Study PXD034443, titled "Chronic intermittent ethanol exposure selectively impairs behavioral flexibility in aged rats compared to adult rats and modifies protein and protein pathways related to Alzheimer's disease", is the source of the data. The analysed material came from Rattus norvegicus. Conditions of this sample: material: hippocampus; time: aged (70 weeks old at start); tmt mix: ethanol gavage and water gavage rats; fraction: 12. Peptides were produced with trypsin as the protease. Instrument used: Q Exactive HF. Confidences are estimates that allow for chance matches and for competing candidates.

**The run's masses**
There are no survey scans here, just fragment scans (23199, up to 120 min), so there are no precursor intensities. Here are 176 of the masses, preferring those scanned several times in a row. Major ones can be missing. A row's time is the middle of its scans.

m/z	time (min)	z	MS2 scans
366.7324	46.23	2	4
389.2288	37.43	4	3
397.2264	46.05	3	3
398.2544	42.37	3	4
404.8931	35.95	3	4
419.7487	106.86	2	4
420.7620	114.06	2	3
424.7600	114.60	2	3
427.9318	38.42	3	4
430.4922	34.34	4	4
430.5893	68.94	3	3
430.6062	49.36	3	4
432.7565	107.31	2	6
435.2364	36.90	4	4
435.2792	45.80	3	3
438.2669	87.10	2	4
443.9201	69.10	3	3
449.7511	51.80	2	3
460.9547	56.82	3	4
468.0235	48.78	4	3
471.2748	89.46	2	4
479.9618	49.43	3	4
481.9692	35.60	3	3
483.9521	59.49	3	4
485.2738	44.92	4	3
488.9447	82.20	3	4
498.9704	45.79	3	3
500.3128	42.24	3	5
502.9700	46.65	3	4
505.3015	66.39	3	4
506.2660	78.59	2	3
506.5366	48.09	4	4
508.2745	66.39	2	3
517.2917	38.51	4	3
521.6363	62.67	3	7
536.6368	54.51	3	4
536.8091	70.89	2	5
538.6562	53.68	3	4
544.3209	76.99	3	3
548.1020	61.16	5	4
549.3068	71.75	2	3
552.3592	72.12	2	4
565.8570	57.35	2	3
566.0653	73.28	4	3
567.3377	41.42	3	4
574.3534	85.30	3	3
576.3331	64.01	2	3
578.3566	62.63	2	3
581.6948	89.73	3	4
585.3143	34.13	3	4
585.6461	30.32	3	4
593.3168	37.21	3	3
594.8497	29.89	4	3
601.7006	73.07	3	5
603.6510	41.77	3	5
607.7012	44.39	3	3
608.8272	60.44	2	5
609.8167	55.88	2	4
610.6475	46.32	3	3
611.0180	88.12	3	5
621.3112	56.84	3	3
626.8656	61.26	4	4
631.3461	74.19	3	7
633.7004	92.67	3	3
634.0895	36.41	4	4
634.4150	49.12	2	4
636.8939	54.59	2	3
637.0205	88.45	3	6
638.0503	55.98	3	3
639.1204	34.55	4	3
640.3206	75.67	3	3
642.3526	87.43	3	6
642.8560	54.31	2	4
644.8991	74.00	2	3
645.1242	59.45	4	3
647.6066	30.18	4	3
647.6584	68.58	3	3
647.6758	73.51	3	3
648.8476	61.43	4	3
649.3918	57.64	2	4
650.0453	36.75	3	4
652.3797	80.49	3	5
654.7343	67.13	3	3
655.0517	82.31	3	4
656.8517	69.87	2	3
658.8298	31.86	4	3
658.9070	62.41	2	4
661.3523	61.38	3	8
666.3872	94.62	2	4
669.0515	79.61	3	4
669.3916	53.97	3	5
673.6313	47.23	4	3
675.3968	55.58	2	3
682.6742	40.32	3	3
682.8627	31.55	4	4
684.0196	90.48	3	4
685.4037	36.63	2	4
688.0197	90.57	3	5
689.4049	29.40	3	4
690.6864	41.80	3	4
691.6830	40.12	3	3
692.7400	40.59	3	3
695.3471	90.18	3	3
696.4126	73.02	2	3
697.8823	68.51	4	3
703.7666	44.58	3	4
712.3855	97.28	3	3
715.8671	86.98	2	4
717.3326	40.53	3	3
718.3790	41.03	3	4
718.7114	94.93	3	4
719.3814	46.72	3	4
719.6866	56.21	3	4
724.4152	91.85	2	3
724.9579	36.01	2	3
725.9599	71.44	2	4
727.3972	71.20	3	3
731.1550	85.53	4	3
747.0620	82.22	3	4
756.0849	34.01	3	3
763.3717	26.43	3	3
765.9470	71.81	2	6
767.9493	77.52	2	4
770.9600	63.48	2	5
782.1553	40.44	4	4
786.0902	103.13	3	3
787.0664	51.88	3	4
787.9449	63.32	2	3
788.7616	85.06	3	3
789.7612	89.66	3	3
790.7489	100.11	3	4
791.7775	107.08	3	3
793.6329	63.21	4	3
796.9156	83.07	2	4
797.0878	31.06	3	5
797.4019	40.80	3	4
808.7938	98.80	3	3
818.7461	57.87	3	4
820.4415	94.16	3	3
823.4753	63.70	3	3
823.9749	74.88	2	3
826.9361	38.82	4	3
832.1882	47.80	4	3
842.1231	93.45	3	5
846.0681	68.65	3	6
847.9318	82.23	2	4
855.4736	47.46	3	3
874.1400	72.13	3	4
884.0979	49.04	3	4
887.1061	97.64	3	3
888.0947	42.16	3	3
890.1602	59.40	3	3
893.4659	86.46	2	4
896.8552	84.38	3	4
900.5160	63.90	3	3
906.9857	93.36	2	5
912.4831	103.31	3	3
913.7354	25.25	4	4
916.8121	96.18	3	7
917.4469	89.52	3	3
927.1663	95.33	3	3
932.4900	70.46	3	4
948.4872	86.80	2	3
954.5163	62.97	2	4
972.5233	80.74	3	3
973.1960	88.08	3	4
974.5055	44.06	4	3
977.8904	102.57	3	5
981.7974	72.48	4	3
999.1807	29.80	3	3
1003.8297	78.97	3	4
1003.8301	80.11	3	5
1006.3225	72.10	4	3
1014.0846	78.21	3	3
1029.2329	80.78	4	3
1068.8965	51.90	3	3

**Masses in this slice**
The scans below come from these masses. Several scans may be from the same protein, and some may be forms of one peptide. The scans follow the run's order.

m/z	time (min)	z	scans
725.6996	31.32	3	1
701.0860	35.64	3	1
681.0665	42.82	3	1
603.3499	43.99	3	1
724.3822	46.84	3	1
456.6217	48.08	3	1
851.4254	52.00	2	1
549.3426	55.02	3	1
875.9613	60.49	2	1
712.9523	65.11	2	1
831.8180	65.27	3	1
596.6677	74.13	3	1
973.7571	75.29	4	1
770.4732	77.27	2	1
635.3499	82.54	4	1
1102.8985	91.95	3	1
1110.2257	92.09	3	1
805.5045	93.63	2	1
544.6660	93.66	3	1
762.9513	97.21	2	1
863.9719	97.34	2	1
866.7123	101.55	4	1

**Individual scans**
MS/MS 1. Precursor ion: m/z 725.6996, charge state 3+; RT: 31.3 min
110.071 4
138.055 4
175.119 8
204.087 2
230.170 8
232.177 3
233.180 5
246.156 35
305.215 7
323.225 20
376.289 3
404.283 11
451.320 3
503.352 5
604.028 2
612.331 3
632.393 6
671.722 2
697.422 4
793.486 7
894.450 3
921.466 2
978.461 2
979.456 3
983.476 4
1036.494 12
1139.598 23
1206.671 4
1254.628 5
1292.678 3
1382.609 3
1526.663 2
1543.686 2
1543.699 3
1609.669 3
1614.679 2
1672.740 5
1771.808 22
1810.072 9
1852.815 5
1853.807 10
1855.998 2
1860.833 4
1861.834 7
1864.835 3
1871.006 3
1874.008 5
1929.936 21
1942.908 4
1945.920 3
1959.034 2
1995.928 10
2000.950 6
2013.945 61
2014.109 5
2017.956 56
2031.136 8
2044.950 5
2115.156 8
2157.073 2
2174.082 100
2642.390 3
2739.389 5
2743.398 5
Top hit: (+304.21)-VVEC(+57.02)EDGSSDK(+304.21)DAR (secure, 99%)
Annotated peaks: 175.119 [y1], 246.156 [y2], 305.215 [cleaved tag], 376.289 [a1], 404.283 [b1], 503.352 [b2], 632.393 [b3], 793.486 [y4], 921.466 [b5], 1036.494 [b6], 1139.598 [y8], 1254.628 [y9], 1382.609 [b10], 1526.663 [y11-17], 1543.699 [y11], 1672.740 [y12], 1771.808 [y13], 1929.936 [b12]

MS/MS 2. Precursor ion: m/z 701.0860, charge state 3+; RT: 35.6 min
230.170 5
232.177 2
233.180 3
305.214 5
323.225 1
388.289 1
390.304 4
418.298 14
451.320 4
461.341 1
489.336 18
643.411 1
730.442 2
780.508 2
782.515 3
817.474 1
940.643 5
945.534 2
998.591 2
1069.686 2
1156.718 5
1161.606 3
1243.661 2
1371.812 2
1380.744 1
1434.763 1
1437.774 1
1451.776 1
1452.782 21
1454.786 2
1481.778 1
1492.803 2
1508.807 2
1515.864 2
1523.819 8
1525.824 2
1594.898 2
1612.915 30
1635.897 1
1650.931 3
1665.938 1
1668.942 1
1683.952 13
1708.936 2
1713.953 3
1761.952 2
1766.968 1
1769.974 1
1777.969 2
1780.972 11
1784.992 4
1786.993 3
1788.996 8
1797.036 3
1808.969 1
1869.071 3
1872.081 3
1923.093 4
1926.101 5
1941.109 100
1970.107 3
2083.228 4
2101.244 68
Top hit: (+304.21)-LAPGSSQSEGK(+304.21)K(+304.21) (secure, 99%)
Annotated peaks: 305.214 [cleaved tag], 390.304 [a1], 418.298 [b1], 451.320 [y1], 461.341 [a2], 489.336 [b2], 643.411 [b4], 730.442 [b5], 817.474 [b6], 940.643 [y3], 945.534 [b7], 1069.686 [y4], 1156.718 [y5], 1161.606 [b9], 1371.812 [y7], 1515.864 [y9], 1594.898 [y10-18], 1612.915 [y10], 1650.931 [b11], 1665.938 [y11-18], 1683.952 [y11], 2101.244 [prec]

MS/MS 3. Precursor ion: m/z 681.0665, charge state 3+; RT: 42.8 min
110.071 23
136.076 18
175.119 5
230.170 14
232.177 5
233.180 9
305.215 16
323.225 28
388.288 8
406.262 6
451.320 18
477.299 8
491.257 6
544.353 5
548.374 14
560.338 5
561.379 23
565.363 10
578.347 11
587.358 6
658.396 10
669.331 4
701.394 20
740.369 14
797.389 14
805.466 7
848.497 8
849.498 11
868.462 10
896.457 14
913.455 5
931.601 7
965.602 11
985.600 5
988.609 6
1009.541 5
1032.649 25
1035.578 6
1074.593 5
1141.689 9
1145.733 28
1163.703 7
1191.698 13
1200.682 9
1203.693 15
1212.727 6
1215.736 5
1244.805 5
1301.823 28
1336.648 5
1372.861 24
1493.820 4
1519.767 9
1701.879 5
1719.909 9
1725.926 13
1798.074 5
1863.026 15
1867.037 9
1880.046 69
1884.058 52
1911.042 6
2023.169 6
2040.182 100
Top hit: (+304.21)-RGC(+47.98)AGVITLNRPK(+304.21) (probable, 85%)
Annotated peaks: 305.215 [cleaved tag], 451.320 [y1], 548.374 [y2], 669.331 [b3], 740.369 [b4], 797.389 [b5], 868.462 [a6], 896.457 [b6], 931.601 [y5], 1009.541 [b7], 1032.649 [y6], 1145.733 [y7], 1244.805 [y8], 1301.823 [y9], 1372.861 [y10], 1493.820 [b11]

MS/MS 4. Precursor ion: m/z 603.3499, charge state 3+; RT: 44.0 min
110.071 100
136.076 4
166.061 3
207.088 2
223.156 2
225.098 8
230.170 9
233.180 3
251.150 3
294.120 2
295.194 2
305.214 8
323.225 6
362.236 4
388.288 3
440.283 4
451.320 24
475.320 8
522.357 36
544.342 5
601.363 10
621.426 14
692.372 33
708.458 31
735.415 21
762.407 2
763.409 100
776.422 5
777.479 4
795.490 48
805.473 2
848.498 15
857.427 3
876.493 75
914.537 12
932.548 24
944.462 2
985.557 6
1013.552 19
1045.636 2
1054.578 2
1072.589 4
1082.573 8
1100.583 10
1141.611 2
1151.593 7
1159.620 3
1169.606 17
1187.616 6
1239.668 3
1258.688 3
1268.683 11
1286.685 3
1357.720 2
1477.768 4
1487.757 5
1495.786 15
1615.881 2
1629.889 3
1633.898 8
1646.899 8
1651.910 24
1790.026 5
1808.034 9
Top hit: (+304.21)-GLC(+57.02)GAIHSSVAK(+304.21) (secure, 99%)
Annotated peaks: 110.071 [imm(H)], 207.088 [HS-18 internal], 223.156 [IH-28 internal], 225.098 [HS internal], 251.150 [IH internal], 305.214 [cleaved tag], 362.236 [b1], 451.320 [y1], 475.320 [b2], 522.357 [y2], 621.426 [y3], 692.372 [b4], 708.458 [y4], 735.415 [a5], 763.409 [b5], 777.479 [y5-18], 795.490 [y5], 848.498 [a6], 876.493 [b6], 914.537 [y6-18], 932.548 [y6], 985.557 [a7], 1013.552 [b7], 1045.636 [y7], 1072.589 [a8], 1082.573 [b8-18], 1100.583 [b8], 1159.620 [a9], 1169.606 [b9-18], 1187.616 [b9], 1258.688 [a10], 1268.683 [b10-18], 1286.685 [b10], 1357.720 [b11], 1808.034 [prec]

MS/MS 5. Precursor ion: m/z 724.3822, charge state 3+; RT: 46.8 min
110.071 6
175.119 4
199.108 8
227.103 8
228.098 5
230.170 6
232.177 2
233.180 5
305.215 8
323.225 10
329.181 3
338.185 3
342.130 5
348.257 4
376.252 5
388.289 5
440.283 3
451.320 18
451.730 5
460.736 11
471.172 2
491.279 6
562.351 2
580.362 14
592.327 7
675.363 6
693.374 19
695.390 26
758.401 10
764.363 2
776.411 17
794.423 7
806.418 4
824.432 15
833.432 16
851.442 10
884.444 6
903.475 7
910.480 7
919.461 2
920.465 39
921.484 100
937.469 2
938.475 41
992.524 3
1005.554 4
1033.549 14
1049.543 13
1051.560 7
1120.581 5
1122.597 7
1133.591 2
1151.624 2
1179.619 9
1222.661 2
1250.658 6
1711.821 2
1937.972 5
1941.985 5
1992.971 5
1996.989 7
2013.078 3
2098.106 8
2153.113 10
Top hit: (+304.21)-ADTTTGSIAGAPEDEK(+304.21) (secure, 99%)
Annotated peaks: 199.108 [PE-28 internal], 227.103 [PE internal], 305.215 [cleaved tag], 329.181 [GSIA internal], 342.130 [PED internal], 348.257 [a1], 376.252 [b1], 451.320 [y1], 471.172 [PEDE internal], 491.279 [b2], 562.351 [y2-18], 580.362 [y2], 592.327 [b3], 675.363 [b4-18], 693.374 [b4], 695.390 [y3], 776.411 [b5-18], 794.423 [b5], 806.418 [y4-18], 824.432 [y4], 833.432 [b6-18], 851.442 [b6], 903.475 [y5-18], 910.480 [a7], 920.465 [b7-18], 921.484 [y5], 938.475 [b7], 992.524 [y6], 1033.549 [b8-18], 1049.543 [y7], 1051.560 [b8], 1120.581 [y8], 1122.597 [b9], 1151.624 [a10], 1179.619 [b10], 1222.661 [a11], 1250.658 [b11]

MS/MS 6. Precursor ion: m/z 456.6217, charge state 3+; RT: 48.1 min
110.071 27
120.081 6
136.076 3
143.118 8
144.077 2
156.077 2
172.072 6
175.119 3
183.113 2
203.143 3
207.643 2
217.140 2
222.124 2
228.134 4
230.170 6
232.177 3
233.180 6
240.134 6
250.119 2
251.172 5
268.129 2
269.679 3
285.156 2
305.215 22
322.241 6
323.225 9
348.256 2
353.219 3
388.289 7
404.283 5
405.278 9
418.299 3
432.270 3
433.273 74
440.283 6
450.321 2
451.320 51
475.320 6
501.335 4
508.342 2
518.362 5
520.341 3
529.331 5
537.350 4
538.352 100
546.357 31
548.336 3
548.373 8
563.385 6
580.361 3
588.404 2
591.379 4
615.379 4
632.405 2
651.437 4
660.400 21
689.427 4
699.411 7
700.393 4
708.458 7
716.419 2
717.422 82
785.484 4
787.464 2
Top hit: (+304.21)-QLNGLSK(+304.21) (secure, 99%)
Annotated peaks: 144.077 [NG-28 internal], 172.072 [NG internal], 228.134 [LN internal], 269.679 [y2^2], 285.156 [LNG internal], 305.215 [cleaved tag], 405.278 [a1], 433.273 [b1], 451.320 [y1], 518.362 [a2], 520.341 [y2-18], 529.331 [b2-17], 538.352 [y2], 546.357 [b2], 632.405 [a3], 651.437 [y3], 660.400 [b3], 689.427 [a4], 699.411 [b4-18], 700.393 [b4-17], 708.458 [y4], 717.422 [b4]

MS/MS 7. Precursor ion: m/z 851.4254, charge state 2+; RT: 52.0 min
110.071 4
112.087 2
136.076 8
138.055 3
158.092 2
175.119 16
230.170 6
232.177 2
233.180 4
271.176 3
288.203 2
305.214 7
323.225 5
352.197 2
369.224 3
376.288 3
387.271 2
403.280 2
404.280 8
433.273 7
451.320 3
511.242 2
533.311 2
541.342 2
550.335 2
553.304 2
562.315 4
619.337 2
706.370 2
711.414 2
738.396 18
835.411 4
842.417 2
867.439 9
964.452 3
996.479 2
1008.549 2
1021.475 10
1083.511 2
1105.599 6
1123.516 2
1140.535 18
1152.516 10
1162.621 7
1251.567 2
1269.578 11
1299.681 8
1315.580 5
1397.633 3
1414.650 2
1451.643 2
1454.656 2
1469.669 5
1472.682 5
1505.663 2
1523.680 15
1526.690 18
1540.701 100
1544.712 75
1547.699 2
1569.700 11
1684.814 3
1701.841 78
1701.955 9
Top hit: (+304.21)-QEGSEEGMYVLR (secure, 99%)
Annotated peaks: 112.087 [imm(R-17)], 136.076 [imm(Y)], 158.092 [y1-17], 175.119 [y1], 271.176 [y2-17], 288.203 [y2], 305.214 [cleaved tag], 387.271 [y3], 433.273 [b1], 533.311 [y4-17], 550.335 [y4], 562.315 [b2], 619.337 [b3], 706.370 [b4], 738.396 [y6], 835.411 [b5], 842.417 [prec-18^2], 867.439 [y7], 964.452 [b6], 996.479 [y8], 1021.475 [b7], 1083.511 [y9], 1123.516 [y10-17], 1140.535 [y10], 1152.516 [b8], 1251.567 [y11-18], 1269.578 [y11], 1315.580 [b9], 1397.633 [b10-17], 1414.650 [b10], 1701.841 [prec]

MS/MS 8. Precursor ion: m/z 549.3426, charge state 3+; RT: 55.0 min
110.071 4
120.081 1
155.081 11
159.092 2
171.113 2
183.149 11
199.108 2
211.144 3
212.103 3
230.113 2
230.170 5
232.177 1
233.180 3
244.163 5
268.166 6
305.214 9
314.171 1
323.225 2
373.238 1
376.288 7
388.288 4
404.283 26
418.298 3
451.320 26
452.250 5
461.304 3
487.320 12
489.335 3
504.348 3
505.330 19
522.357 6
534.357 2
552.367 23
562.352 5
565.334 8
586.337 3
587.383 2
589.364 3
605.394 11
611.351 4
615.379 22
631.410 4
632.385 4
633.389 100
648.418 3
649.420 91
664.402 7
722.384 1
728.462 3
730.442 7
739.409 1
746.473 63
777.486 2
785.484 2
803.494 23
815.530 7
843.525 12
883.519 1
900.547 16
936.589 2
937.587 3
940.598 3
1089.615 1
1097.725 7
Top hit: (+304.21)-VTQPLGPPTK(+304.21) (secure, 99%)
Annotated peaks: 155.081 [GP internal], 171.113 [LG internal], 183.149 [PL-28 internal], 199.108 [PT internal], 211.144 [PL internal], 212.103 [TQ-18 internal], 230.113 [TQ internal], 268.166 [PLG internal], 305.214 [cleaved tag], 376.288 [a1], 404.283 [b1], 451.320 [y1], 487.320 [b2-18], 505.330 [b2], 534.357 [y2-18], 552.367 [y2], 605.394 [a3], 615.379 [b3-18], 631.410 [y3-18], 633.389 [b3], 649.420 [y3], 728.462 [y4-18], 730.442 [b4], 746.473 [y4], 785.484 [y5-18], 803.494 [y5], 815.530 [a5], 843.525 [b5], 883.519 [b6-17], 900.547 [b6]

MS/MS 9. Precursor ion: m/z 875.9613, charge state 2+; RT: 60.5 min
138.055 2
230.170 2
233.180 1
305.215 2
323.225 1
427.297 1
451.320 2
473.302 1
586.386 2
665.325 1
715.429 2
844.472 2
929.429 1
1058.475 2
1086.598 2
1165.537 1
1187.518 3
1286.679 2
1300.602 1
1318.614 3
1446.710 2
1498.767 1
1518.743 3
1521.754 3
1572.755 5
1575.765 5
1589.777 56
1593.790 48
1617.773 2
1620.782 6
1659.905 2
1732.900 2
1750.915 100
Top hit: (+304.21)-C(+57.02)AELEEELK(+304.21) plus a sodium ion in place of a proton (+21.982 Da), site not determined (uncertain, 40%)
Annotated peaks: 305.215 [cleaved tag], 451.320 [y1], 665.325 [b3], 715.429 [y3], 844.472 [y4], 1086.598 [y6], 1187.518 [b7], 1286.679 [y8], 1300.602 [b8], 1750.915 [prec]

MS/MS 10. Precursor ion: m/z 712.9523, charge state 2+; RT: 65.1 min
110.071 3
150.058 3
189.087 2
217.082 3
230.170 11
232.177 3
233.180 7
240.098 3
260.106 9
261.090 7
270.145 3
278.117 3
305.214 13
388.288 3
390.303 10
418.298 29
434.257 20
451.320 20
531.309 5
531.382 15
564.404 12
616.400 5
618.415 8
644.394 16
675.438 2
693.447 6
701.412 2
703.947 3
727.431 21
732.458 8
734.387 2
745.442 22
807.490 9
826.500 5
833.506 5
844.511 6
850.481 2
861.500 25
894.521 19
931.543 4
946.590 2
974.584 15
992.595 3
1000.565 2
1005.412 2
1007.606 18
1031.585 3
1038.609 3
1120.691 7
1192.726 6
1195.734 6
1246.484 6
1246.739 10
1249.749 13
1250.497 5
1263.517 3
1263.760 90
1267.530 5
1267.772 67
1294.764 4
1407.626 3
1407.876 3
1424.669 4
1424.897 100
Top hit: (+304.21)-LLSNELK(+304.21) (probable, 90%); (+304.21)-ILSNELK(+304.21) (outside chance, 10%)
Mass alone cannot separate the I and L versions.
Annotated peaks, assuming the first: 305.214 [cleaved tag], 390.303 [a1], 418.298 [b1], 451.320 [y1], 531.382 [b2], 564.404 [y2], 618.415 [b3], 675.438 [y3-18], 693.447 [y3], 703.947 [prec-18^2], 732.458 [b4], 807.490 [y4], 833.506 [a5], 861.500 [b5], 894.521 [y5], 946.590 [a6], 974.584 [b6], 1007.606 [y6], 1424.897 [prec]

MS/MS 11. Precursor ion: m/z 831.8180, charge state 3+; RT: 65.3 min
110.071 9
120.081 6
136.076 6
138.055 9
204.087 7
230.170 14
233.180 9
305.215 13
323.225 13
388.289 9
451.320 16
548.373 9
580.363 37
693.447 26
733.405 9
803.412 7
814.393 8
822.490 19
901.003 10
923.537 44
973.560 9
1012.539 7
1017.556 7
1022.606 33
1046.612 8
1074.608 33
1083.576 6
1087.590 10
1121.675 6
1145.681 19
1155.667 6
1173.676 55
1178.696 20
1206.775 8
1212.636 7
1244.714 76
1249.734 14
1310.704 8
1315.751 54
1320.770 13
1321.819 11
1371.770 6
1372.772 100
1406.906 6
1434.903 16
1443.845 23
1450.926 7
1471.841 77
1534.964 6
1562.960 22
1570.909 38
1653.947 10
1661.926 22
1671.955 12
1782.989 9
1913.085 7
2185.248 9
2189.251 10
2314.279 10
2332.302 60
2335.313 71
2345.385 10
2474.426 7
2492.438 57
Top hit: no confident match

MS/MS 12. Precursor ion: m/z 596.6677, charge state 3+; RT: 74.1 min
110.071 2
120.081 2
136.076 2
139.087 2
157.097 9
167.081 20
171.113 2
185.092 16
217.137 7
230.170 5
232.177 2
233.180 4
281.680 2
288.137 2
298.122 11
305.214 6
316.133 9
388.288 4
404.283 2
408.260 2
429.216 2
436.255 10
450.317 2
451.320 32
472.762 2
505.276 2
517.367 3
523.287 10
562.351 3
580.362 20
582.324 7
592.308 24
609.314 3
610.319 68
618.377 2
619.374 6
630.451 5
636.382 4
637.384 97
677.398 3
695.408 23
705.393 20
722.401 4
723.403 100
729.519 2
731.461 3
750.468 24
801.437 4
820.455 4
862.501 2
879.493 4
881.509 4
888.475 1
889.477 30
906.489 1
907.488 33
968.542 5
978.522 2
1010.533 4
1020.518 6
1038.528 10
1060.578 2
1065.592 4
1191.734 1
Top hit: (+304.21)-MSSIPSMIGEK(+304.21) (secure, 99%)
Annotated peaks: 157.097 [PS-28 internal], 167.081 [PS-18 internal], 171.113 [IG internal], 185.092 [PS internal], 281.680 [y2-18^2], 298.122 [PSM-18 internal], 305.214 [cleaved tag], 316.133 [PSM internal], 408.260 [a1], 429.216 [IPSM internal], 436.255 [b1], 451.320 [y1], 505.276 [b2-18], 523.287 [b2], 562.351 [y2-18], 580.362 [y2], 582.324 [a3], 592.308 [b3-18], 610.319 [b3], 619.374 [y3-18], 637.384 [y3], 695.408 [a4], 705.393 [b4-18], 723.403 [b4], 750.468 [y4], 820.455 [b5], 879.493 [a6], 881.509 [y5], 889.477 [b6-18], 907.488 [b6], 968.542 [y6], 1010.533 [a7], 1020.518 [b7-18], 1038.528 [b7], 1065.592 [y7]

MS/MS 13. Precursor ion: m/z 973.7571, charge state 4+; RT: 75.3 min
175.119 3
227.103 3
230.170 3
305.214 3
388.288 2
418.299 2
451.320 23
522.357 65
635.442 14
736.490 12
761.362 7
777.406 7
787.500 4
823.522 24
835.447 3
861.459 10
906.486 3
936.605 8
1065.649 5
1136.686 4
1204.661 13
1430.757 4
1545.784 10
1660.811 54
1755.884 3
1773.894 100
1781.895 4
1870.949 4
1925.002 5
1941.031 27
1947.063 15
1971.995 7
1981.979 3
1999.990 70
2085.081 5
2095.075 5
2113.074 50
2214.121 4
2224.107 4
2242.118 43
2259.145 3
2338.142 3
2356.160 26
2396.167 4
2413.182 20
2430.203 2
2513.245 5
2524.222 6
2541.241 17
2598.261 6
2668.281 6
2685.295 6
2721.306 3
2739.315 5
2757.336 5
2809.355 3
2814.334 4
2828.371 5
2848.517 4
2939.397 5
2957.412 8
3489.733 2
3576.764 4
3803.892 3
Top hit: (+304.21)-TGAAGDSLARPEDDLPEIENGQGSAAEISTIAK(+304.21) (secure, 99%)
Annotated peaks: 227.103 [PE internal], 305.214 [cleaved tag], 451.320 [y1], 522.357 [y2], 635.442 [y3], 736.490 [y4], 777.406 [b6], 823.522 [y5], 936.605 [y6], 1065.649 [y7], 1136.686 [y8], 1204.661 [b10], 1430.757 [b12], 1545.784 [b13], 1660.811 [b14], 1755.884 [b15-18], 1773.894 [b15], 1870.949 [b16], 1971.995 [a17], 1981.979 [b17-18], 1999.990 [b17], 2085.081 [a18], 2095.075 [b18-18], 2113.074 [b18], 2214.121 [a19], 2224.107 [b19-18], 2242.118 [b19], 2338.142 [b20-18], 2356.160 [b20], 2396.167 [b21-17], 2413.182 [b21], 2513.245 [a22], 2524.222 [b22-17], 2541.241 [b22], 2598.261 [b23], 2668.281 [b24-17], 2685.295 [b24], 2739.315 [b25-17], 2809.355 [b26-18], 2939.397 [b27-17]

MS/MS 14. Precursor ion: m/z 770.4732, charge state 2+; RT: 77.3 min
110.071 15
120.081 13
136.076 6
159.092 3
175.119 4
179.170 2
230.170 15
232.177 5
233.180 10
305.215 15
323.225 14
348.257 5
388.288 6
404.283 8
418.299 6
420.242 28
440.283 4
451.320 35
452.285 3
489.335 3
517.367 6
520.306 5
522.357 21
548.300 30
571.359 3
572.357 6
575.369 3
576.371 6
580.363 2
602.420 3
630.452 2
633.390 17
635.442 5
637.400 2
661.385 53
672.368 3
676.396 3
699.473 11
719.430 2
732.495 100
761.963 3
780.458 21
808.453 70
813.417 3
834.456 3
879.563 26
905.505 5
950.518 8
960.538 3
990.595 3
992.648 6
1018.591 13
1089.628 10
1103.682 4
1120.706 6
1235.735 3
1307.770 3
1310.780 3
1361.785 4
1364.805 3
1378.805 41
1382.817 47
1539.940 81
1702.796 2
Top hit: (+304.21)-DQLFPLAK(+304.21) (secure, 99%)
Annotated peaks: 120.081 [imm(F)], 305.215 [cleaved tag], 420.242 [b1], 440.283 [y5^2], 451.320 [y1], 520.306 [a2], 522.357 [y2], 548.300 [b2], 633.390 [a3], 635.442 [y3], 661.385 [b3], 732.495 [y4], 761.963 [prec-17^2], 780.458 [a4], 808.453 [b4], 879.563 [y5], 905.505 [b5], 990.595 [a6], 992.648 [y6], 1018.591 [b6], 1089.628 [b7], 1103.682 [y7-17], 1120.706 [y7], 1539.940 [prec]

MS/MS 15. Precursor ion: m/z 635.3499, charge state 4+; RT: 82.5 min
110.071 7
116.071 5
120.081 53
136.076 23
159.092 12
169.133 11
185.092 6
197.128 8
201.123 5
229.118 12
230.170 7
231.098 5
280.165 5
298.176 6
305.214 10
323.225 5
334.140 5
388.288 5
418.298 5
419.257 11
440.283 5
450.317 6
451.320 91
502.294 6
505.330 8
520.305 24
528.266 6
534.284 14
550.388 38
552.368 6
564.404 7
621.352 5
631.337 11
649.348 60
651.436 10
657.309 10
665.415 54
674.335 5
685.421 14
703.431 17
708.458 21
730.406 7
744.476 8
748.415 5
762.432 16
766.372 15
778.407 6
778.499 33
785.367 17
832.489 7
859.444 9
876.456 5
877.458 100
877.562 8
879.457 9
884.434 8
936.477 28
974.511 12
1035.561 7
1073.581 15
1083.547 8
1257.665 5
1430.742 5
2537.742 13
Top hit: (+304.21)-NTELDPVTTEEQVLDVK(+304.21) (secure, 99%)
Annotated peaks: 169.133 [PV-28 internal], 197.128 [PV internal], 201.123 [VT internal], 229.118 [LD internal], 231.098 [TE internal], 280.165 [PVT-18 internal], 298.176 [PVT internal], 305.214 [cleaved tag], 419.257 [b1], 451.320 [y1], 502.294 [b2-18], 520.305 [b2], 528.266 [PVTTE internal], 550.388 [y2], 621.352 [a3], 631.337 [b3-18], 649.348 [b3], 657.309 [PVTTEE internal], 665.415 [y3], 762.432 [b4], 778.499 [y4], 859.444 [b5-18], 877.458 [b5], 877.562 [y5], 974.511 [b6], 1073.581 [b7], 1257.665 [b9-18]
Likely interfering peptide: (+304.21)-M(+15.99)AENLGFLGSLK(+304.21) (3+, m/z 635.37): 564.404 [y2], 651.436 [y3], 708.458 [y4], 766.372 [b4], 879.457 [b5], 936.477 [b6], 1083.547 [b7]

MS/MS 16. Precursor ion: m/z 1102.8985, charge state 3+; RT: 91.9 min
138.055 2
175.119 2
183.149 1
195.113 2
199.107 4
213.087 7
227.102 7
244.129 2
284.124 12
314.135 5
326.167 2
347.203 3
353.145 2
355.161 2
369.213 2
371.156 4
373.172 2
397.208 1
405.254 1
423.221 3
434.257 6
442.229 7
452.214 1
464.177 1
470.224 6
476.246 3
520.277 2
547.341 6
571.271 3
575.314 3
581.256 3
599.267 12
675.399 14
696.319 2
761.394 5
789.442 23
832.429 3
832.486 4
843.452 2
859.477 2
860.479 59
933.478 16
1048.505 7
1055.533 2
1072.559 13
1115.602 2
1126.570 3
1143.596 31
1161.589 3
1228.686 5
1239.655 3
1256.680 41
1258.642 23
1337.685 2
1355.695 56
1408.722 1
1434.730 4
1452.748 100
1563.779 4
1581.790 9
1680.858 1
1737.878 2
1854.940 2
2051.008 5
Top hit: (+304.21)-ELQNAPDAIPESGVEPPPLDTAWVEATR (secure, 99%)
Annotated peaks: 175.119 [y1], 195.113 [PP internal], 199.107 [PE-28 internal], 213.087 [PD internal], 227.102 [PE internal], 244.129 [SGV internal], 284.124 [APD internal], 314.135 [PES internal], 347.203 [y3], 355.161 [APDA internal], 371.156 [PESG internal], 373.172 [ESGV internal], 397.208 [PDAI internal], 423.221 [VEPP internal], 434.257 [b1], 470.224 [PESGV internal], 476.246 [y4], 520.277 [PPPLD internal], 547.341 [b2], 575.314 [y5], 599.267 [PESGVE internal], 675.399 [b3], 761.394 [y6], 789.442 [b4], 832.429 [y7], 832.486 [a5], 843.452 [b5-17], 860.479 [b5], 933.478 [y8], 1048.505 [y9], 1055.533 [b7-17], 1072.559 [b7], 1115.602 [a8], 1126.570 [b8-17], 1143.596 [b8], 1161.589 [y10], 1228.686 [a9], 1239.655 [b9-17], 1256.680 [b9], 1258.642 [y11], 1337.685 [y12-18], 1355.695 [y12], 1434.730 [y13-18], 1452.748 [y13], 1563.779 [y14-18], 1581.790 [y14], 1680.858 [y15], 1737.878 [y16], 1854.940 [b15], 2051.008 [y19]

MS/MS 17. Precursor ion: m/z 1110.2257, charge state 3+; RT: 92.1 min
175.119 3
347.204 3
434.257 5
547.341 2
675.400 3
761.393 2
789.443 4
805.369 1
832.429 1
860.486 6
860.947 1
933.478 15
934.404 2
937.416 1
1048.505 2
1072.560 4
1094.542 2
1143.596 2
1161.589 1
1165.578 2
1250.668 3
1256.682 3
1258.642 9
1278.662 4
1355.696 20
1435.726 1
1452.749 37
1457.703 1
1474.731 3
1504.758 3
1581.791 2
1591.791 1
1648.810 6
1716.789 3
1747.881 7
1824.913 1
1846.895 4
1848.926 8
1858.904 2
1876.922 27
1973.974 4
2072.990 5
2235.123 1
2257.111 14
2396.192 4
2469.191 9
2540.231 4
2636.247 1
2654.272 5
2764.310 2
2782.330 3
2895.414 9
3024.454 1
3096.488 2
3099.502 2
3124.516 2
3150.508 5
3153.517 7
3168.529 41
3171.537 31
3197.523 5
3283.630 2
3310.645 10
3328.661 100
Relative to scan 16, this peptide measures about 21.98 Da heavier. Shared peaks include that scan's y7, y8, y9, y10, y11, y12, y13 and y14. Moved by the same mass: scan 16's b15 to 1876.922, y19 to 2072.990.
Top hit: (+304.21)-ELQNAPDAIPESGVEPPPLDTAWVEATR with a sodium ion in place of a proton (+21.982 Da) (unlocalised) (probable, 90%)
Annotated peaks: 175.119 [y1], 347.204 [y3], 434.257 [b1], 547.341 [b2], 675.400 [b3], 761.393 [y6], 789.443 [b4], 832.429 [y7], 860.486 [b5], 933.478 [y8], 1048.505 [y9], 1072.560 [b7], 1143.596 [b8], 1161.589 [y10], 1256.682 [b9], 1258.642 [y11], 1355.696 [y12], 1435.726 [y13-17], 1452.749 [y13], 1504.758 [b11], 1581.791 [y14], 1591.791 [b12], 1648.810 [b13], 1747.881 [b14], 1824.913 [y17], 1848.926 [a15], 1858.904 [b15-18], 1876.922 [b15], 1973.974 [b16], 2072.990 [y19], 2257.111 [y21], 2396.192 [b20], 2469.191 [y23], 2540.231 [y24], 2636.247 [y25-18], 2654.272 [y25], 2764.310 [y26-18], 2782.330 [y26], 2895.414 [y27], 3328.661 [prec]

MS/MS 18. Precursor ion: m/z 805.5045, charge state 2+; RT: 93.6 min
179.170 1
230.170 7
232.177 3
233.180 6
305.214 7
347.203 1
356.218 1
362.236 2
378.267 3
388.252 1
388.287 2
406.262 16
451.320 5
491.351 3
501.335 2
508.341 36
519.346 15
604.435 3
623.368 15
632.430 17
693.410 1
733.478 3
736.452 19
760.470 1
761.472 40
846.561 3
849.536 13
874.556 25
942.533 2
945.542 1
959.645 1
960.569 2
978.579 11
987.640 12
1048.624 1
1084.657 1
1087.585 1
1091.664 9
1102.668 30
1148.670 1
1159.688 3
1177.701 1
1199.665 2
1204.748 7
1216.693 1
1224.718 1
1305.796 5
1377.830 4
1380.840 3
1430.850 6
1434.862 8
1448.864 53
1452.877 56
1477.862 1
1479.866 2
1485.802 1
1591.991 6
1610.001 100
Top hit: (+304.21)-TLLEILDGK(+304.21) (secure, 99%)
Annotated peaks: 305.214 [cleaved tag], 356.218 [LLE internal], 378.267 [a1], 406.262 [b1], 451.320 [y1], 491.351 [a2], 501.335 [b2-18], 508.341 [y2], 519.346 [b2], 604.435 [a3], 623.368 [y3], 632.430 [b3], 733.478 [a4], 736.452 [y4], 761.472 [b4], 846.561 [a5], 849.536 [y5], 874.556 [b5], 959.645 [a6], 960.569 [y6-18], 978.579 [y6], 987.640 [b6], 1084.657 [b7-18], 1091.664 [y7], 1102.668 [b7], 1159.688 [b8], 1204.748 [y8], 1610.001 [prec]

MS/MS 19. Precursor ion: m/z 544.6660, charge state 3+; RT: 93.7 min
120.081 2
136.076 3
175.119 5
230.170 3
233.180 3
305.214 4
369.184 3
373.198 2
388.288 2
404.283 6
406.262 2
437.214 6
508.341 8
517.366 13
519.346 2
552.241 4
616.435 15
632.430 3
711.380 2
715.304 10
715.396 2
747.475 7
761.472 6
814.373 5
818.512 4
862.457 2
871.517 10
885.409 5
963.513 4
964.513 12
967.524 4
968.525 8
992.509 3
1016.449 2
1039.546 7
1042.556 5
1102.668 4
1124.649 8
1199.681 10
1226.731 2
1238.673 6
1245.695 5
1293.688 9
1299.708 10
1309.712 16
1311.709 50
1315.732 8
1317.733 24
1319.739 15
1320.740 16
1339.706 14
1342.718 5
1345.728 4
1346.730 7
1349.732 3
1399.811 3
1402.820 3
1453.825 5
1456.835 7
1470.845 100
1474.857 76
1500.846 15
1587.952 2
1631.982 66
Top hit: (+304.21)-TLLEILDGK(+304.21) with a sodium ion in place of a proton (+21.982 Da); the site is not settled (outside chance, 30%)
Annotated peaks: 305.214 [cleaved tag], 406.262 [b1], 508.341 [y2], 519.346 [b2], 632.430 [b3], 761.472 [b4], 871.517 [y5], 1124.649 [b7], 1226.731 [y8], 1631.982 [prec]

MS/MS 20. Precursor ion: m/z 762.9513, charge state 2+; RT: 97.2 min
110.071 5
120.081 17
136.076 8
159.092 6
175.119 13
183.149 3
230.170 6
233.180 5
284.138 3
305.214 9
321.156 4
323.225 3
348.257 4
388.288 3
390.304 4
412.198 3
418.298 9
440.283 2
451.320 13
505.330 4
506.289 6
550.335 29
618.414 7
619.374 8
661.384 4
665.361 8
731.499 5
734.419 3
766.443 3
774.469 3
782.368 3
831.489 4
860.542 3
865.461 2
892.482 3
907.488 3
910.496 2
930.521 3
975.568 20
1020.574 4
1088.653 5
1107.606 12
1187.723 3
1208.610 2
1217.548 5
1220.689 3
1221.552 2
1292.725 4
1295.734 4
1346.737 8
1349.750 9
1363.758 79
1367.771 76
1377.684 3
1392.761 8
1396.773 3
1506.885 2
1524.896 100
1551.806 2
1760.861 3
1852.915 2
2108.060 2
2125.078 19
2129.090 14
Top hit: (+304.21)-LSLLEDIVYR (secure, 99%)
Annotated peaks: 136.076 [imm(Y)], 175.119 [y1], 305.214 [cleaved tag], 321.156 [y2-17], 390.304 [a1], 418.298 [b1], 505.330 [b2], 550.335 [y4], 618.414 [b3], 665.361 [y5], 731.499 [b4], 860.542 [b5], 907.488 [y7], 975.568 [b6], 1020.574 [y8], 1088.653 [b7], 1107.606 [y9], 1187.723 [b8], 1524.896 [prec]

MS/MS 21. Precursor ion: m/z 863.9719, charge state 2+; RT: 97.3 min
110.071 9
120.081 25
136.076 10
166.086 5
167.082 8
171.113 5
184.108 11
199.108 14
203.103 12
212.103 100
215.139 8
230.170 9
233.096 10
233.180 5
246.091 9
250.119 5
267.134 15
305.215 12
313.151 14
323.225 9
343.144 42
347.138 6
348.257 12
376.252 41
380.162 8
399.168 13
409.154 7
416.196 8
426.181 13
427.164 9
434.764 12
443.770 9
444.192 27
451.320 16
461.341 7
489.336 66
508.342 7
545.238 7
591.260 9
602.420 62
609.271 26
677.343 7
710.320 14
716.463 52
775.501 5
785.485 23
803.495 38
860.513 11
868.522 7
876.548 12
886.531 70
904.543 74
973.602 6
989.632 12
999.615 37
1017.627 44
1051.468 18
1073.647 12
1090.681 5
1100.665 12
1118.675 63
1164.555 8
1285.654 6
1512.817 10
Top hit: (+304.21)-AIINSTITPNMTF (secure, 99%)
Annotated peaks: 120.081 [imm(F)], 166.086 [y1], 171.113 [TP-28 internal], 184.108 [PN-28 internal], 199.108 [TP internal], 212.103 [PN internal], 215.139 [TI internal], 233.096 [MT internal], 246.091 [NM internal], 267.134 [y2], 305.215 [cleaved tag], 313.151 [TPN internal], 343.144 [PNM internal], 347.138 [NMT internal], 348.257 [a1], 376.252 [b1], 380.162 [y3-18], 444.192 [TPNM internal], 461.341 [a2], 489.336 [b2], 591.260 [y5-18], 602.420 [b3], 609.271 [y5], 710.320 [y6], 716.463 [b4], 775.501 [a5], 785.485 [b5-18], 803.495 [b5], 876.548 [a6], 886.531 [b6-18], 904.543 [b6], 989.632 [a7], 999.615 [b7-18], 1017.627 [b7], 1090.681 [a8], 1100.665 [b8-18], 1118.675 [b8]

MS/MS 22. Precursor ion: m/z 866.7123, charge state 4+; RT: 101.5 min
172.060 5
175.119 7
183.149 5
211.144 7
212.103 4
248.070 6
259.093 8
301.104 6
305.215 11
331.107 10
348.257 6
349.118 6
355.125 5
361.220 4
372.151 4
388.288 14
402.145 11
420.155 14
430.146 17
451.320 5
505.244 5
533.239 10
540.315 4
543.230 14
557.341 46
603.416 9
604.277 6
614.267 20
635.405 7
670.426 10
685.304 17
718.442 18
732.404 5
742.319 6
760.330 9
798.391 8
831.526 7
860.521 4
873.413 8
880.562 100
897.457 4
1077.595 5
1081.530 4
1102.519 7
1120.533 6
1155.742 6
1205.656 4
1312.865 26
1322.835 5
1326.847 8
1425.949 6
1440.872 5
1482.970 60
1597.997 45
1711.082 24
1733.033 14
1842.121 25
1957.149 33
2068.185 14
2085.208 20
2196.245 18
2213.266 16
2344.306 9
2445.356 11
Top hit: C(+57.02)STAIASSLQTMQQDMIDGLK(+304.21)PLLPVSVR (secure, 99%)
Annotated peaks: 175.119 [y1], 183.149 [PL-28 internal], 211.144 [PL internal], 248.070 [b2], 305.215 [cleaved tag], 331.107 [b3-18], 349.118 [b3], 361.220 [y3], 372.151 [QQD internal], 402.145 [b4-18], 420.155 [b4], 505.244 [a5], 533.239 [b5], 540.315 [y5-17], 557.341 [y5], 603.416 [GLK(+304.21) internal], 604.277 [b6], 670.426 [y6], 718.442 [DGLK(+304.21) internal], 760.330 [b8-18], 873.413 [b9-18], 880.562 [y8], 1102.519 [b11-18], 1120.533 [b11], 1312.865 [y9], 1425.949 [y10], 1482.970 [y11], 1597.997 [y12], 1711.082 [y13], 1842.121 [y14], 1957.149 [y15], 2068.185 [y16-17], 2085.208 [y16], 2196.245 [y17-17], 2213.266 [y17], 2344.306 [y18], 2445.356 [y19]

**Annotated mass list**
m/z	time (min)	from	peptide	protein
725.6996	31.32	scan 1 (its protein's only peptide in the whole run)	(+304.21)-VVEC(+57.02)EDGSSDK(+304.21)DAR	Fam169a (rests on one peptide)
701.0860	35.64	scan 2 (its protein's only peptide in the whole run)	(+304.21)-LAPGSSQSEGK(+304.21)K(+304.21)	Luzp1 (rests on one peptide)
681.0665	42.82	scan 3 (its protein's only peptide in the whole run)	(+304.21)-RGC(+47.98)AGVITLNRPK(+304.21)	Hibch (rests on one peptide)
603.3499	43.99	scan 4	(+304.21)-GLC(+57.02)GAIHSSVAK(+304.21)	Atp5f1c
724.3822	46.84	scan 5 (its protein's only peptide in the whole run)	(+304.21)-ADTTTGSIAGAPEDEK(+304.21)	Ehmt1 (rests on one peptide)
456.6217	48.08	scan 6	(+304.21)-QLNGLSK(+304.21)	Galnt17
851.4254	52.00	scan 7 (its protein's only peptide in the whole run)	(+304.21)-QEGSEEGMYVLR	Jak1 (rests on one peptide)
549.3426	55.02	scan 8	(+304.21)-VTQPLGPPTK(+304.21)	Nos1
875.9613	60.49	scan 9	(+304.21)-C(+57.02)AELEEELK(+304.21) and a sodium ion in place of a proton (+21.982 Da), position not fixed by the fragments (only a guess)	Tpm1, if the peptide is right
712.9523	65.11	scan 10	(+304.21)-LLSNELK(+304.21)	Tpm3 (or a close relative)
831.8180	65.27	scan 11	unknown	-
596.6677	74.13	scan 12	(+304.21)-MSSIPSMIGEK(+304.21)	Elfn2
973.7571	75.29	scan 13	(+304.21)-TGAAGDSLARPEDDLPEIENGQGSAAEISTIAK(+304.21)	Elfn2
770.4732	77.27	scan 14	(+304.21)-DQLFPLAK(+304.21)	Nos1
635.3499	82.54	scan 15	(+304.21)-NTELDPVTTEEQVLDVK(+304.21)	Mfn2
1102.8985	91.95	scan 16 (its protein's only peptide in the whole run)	(+304.21)-ELQNAPDAIPESGVEPPPLDTAWVEATR	Gps1 (rests on one peptide)
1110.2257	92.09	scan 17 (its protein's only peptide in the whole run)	(+304.21)-ELQNAPDAIPESGVEPPPLDTAWVEATR, carrying a sodium ion in place of a proton (+21.982 Da) at an undetermined site	Gps1 (rests on one peptide)
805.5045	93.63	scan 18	(+304.21)-TLLEILDGK(+304.21)	Homer1
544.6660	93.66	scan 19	(+304.21)-TLLEILDGK(+304.21) and a sodium ion in place of a proton (+21.982 Da), position not fixed by the fragments (only a guess)	Homer1, if the peptide is right
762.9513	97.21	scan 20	(+304.21)-LSLLEDIVYR	Galnt17
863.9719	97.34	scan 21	(+304.21)-AIINSTITPNMTF	Homer1
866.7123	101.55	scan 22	C(+57.02)STAIASSLQTMQQDMIDGLK(+304.21)PLLPVSVR	Mfn2

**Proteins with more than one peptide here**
- Scans 6 and 20: 2 peptides of Polypeptide N-acetylgalactosaminyltransferase (Galnt17, A0A9K3Y768). These scans cover residues 67-83 of its 598 residues.
- Scans 8 and 14: 2 peptides of Nitric oxide synthase 1 (Nos1, P29476). These scans cover residues 122-131 and 352-359 of its 1429 residues.
- Scans 12 and 13: 2 peptides of RCG59981 (Elfn2, A6HSL8). These scans cover residues 470-480 and 507-539 of its 881 residues.
- Scans 15 and 22: 2 peptides of Mitofusin-2 (Mfn2, Q8R500). These scans cover residues 63-79 and 482-510 of its 757 residues.
- Scans 18 and 21: 2 peptides of Homer protein homolog 1 (Homer1, Q9Z214). These scans cover residues 55-67 and 340-348 of its 366 residues. Scan 19 may belong here too.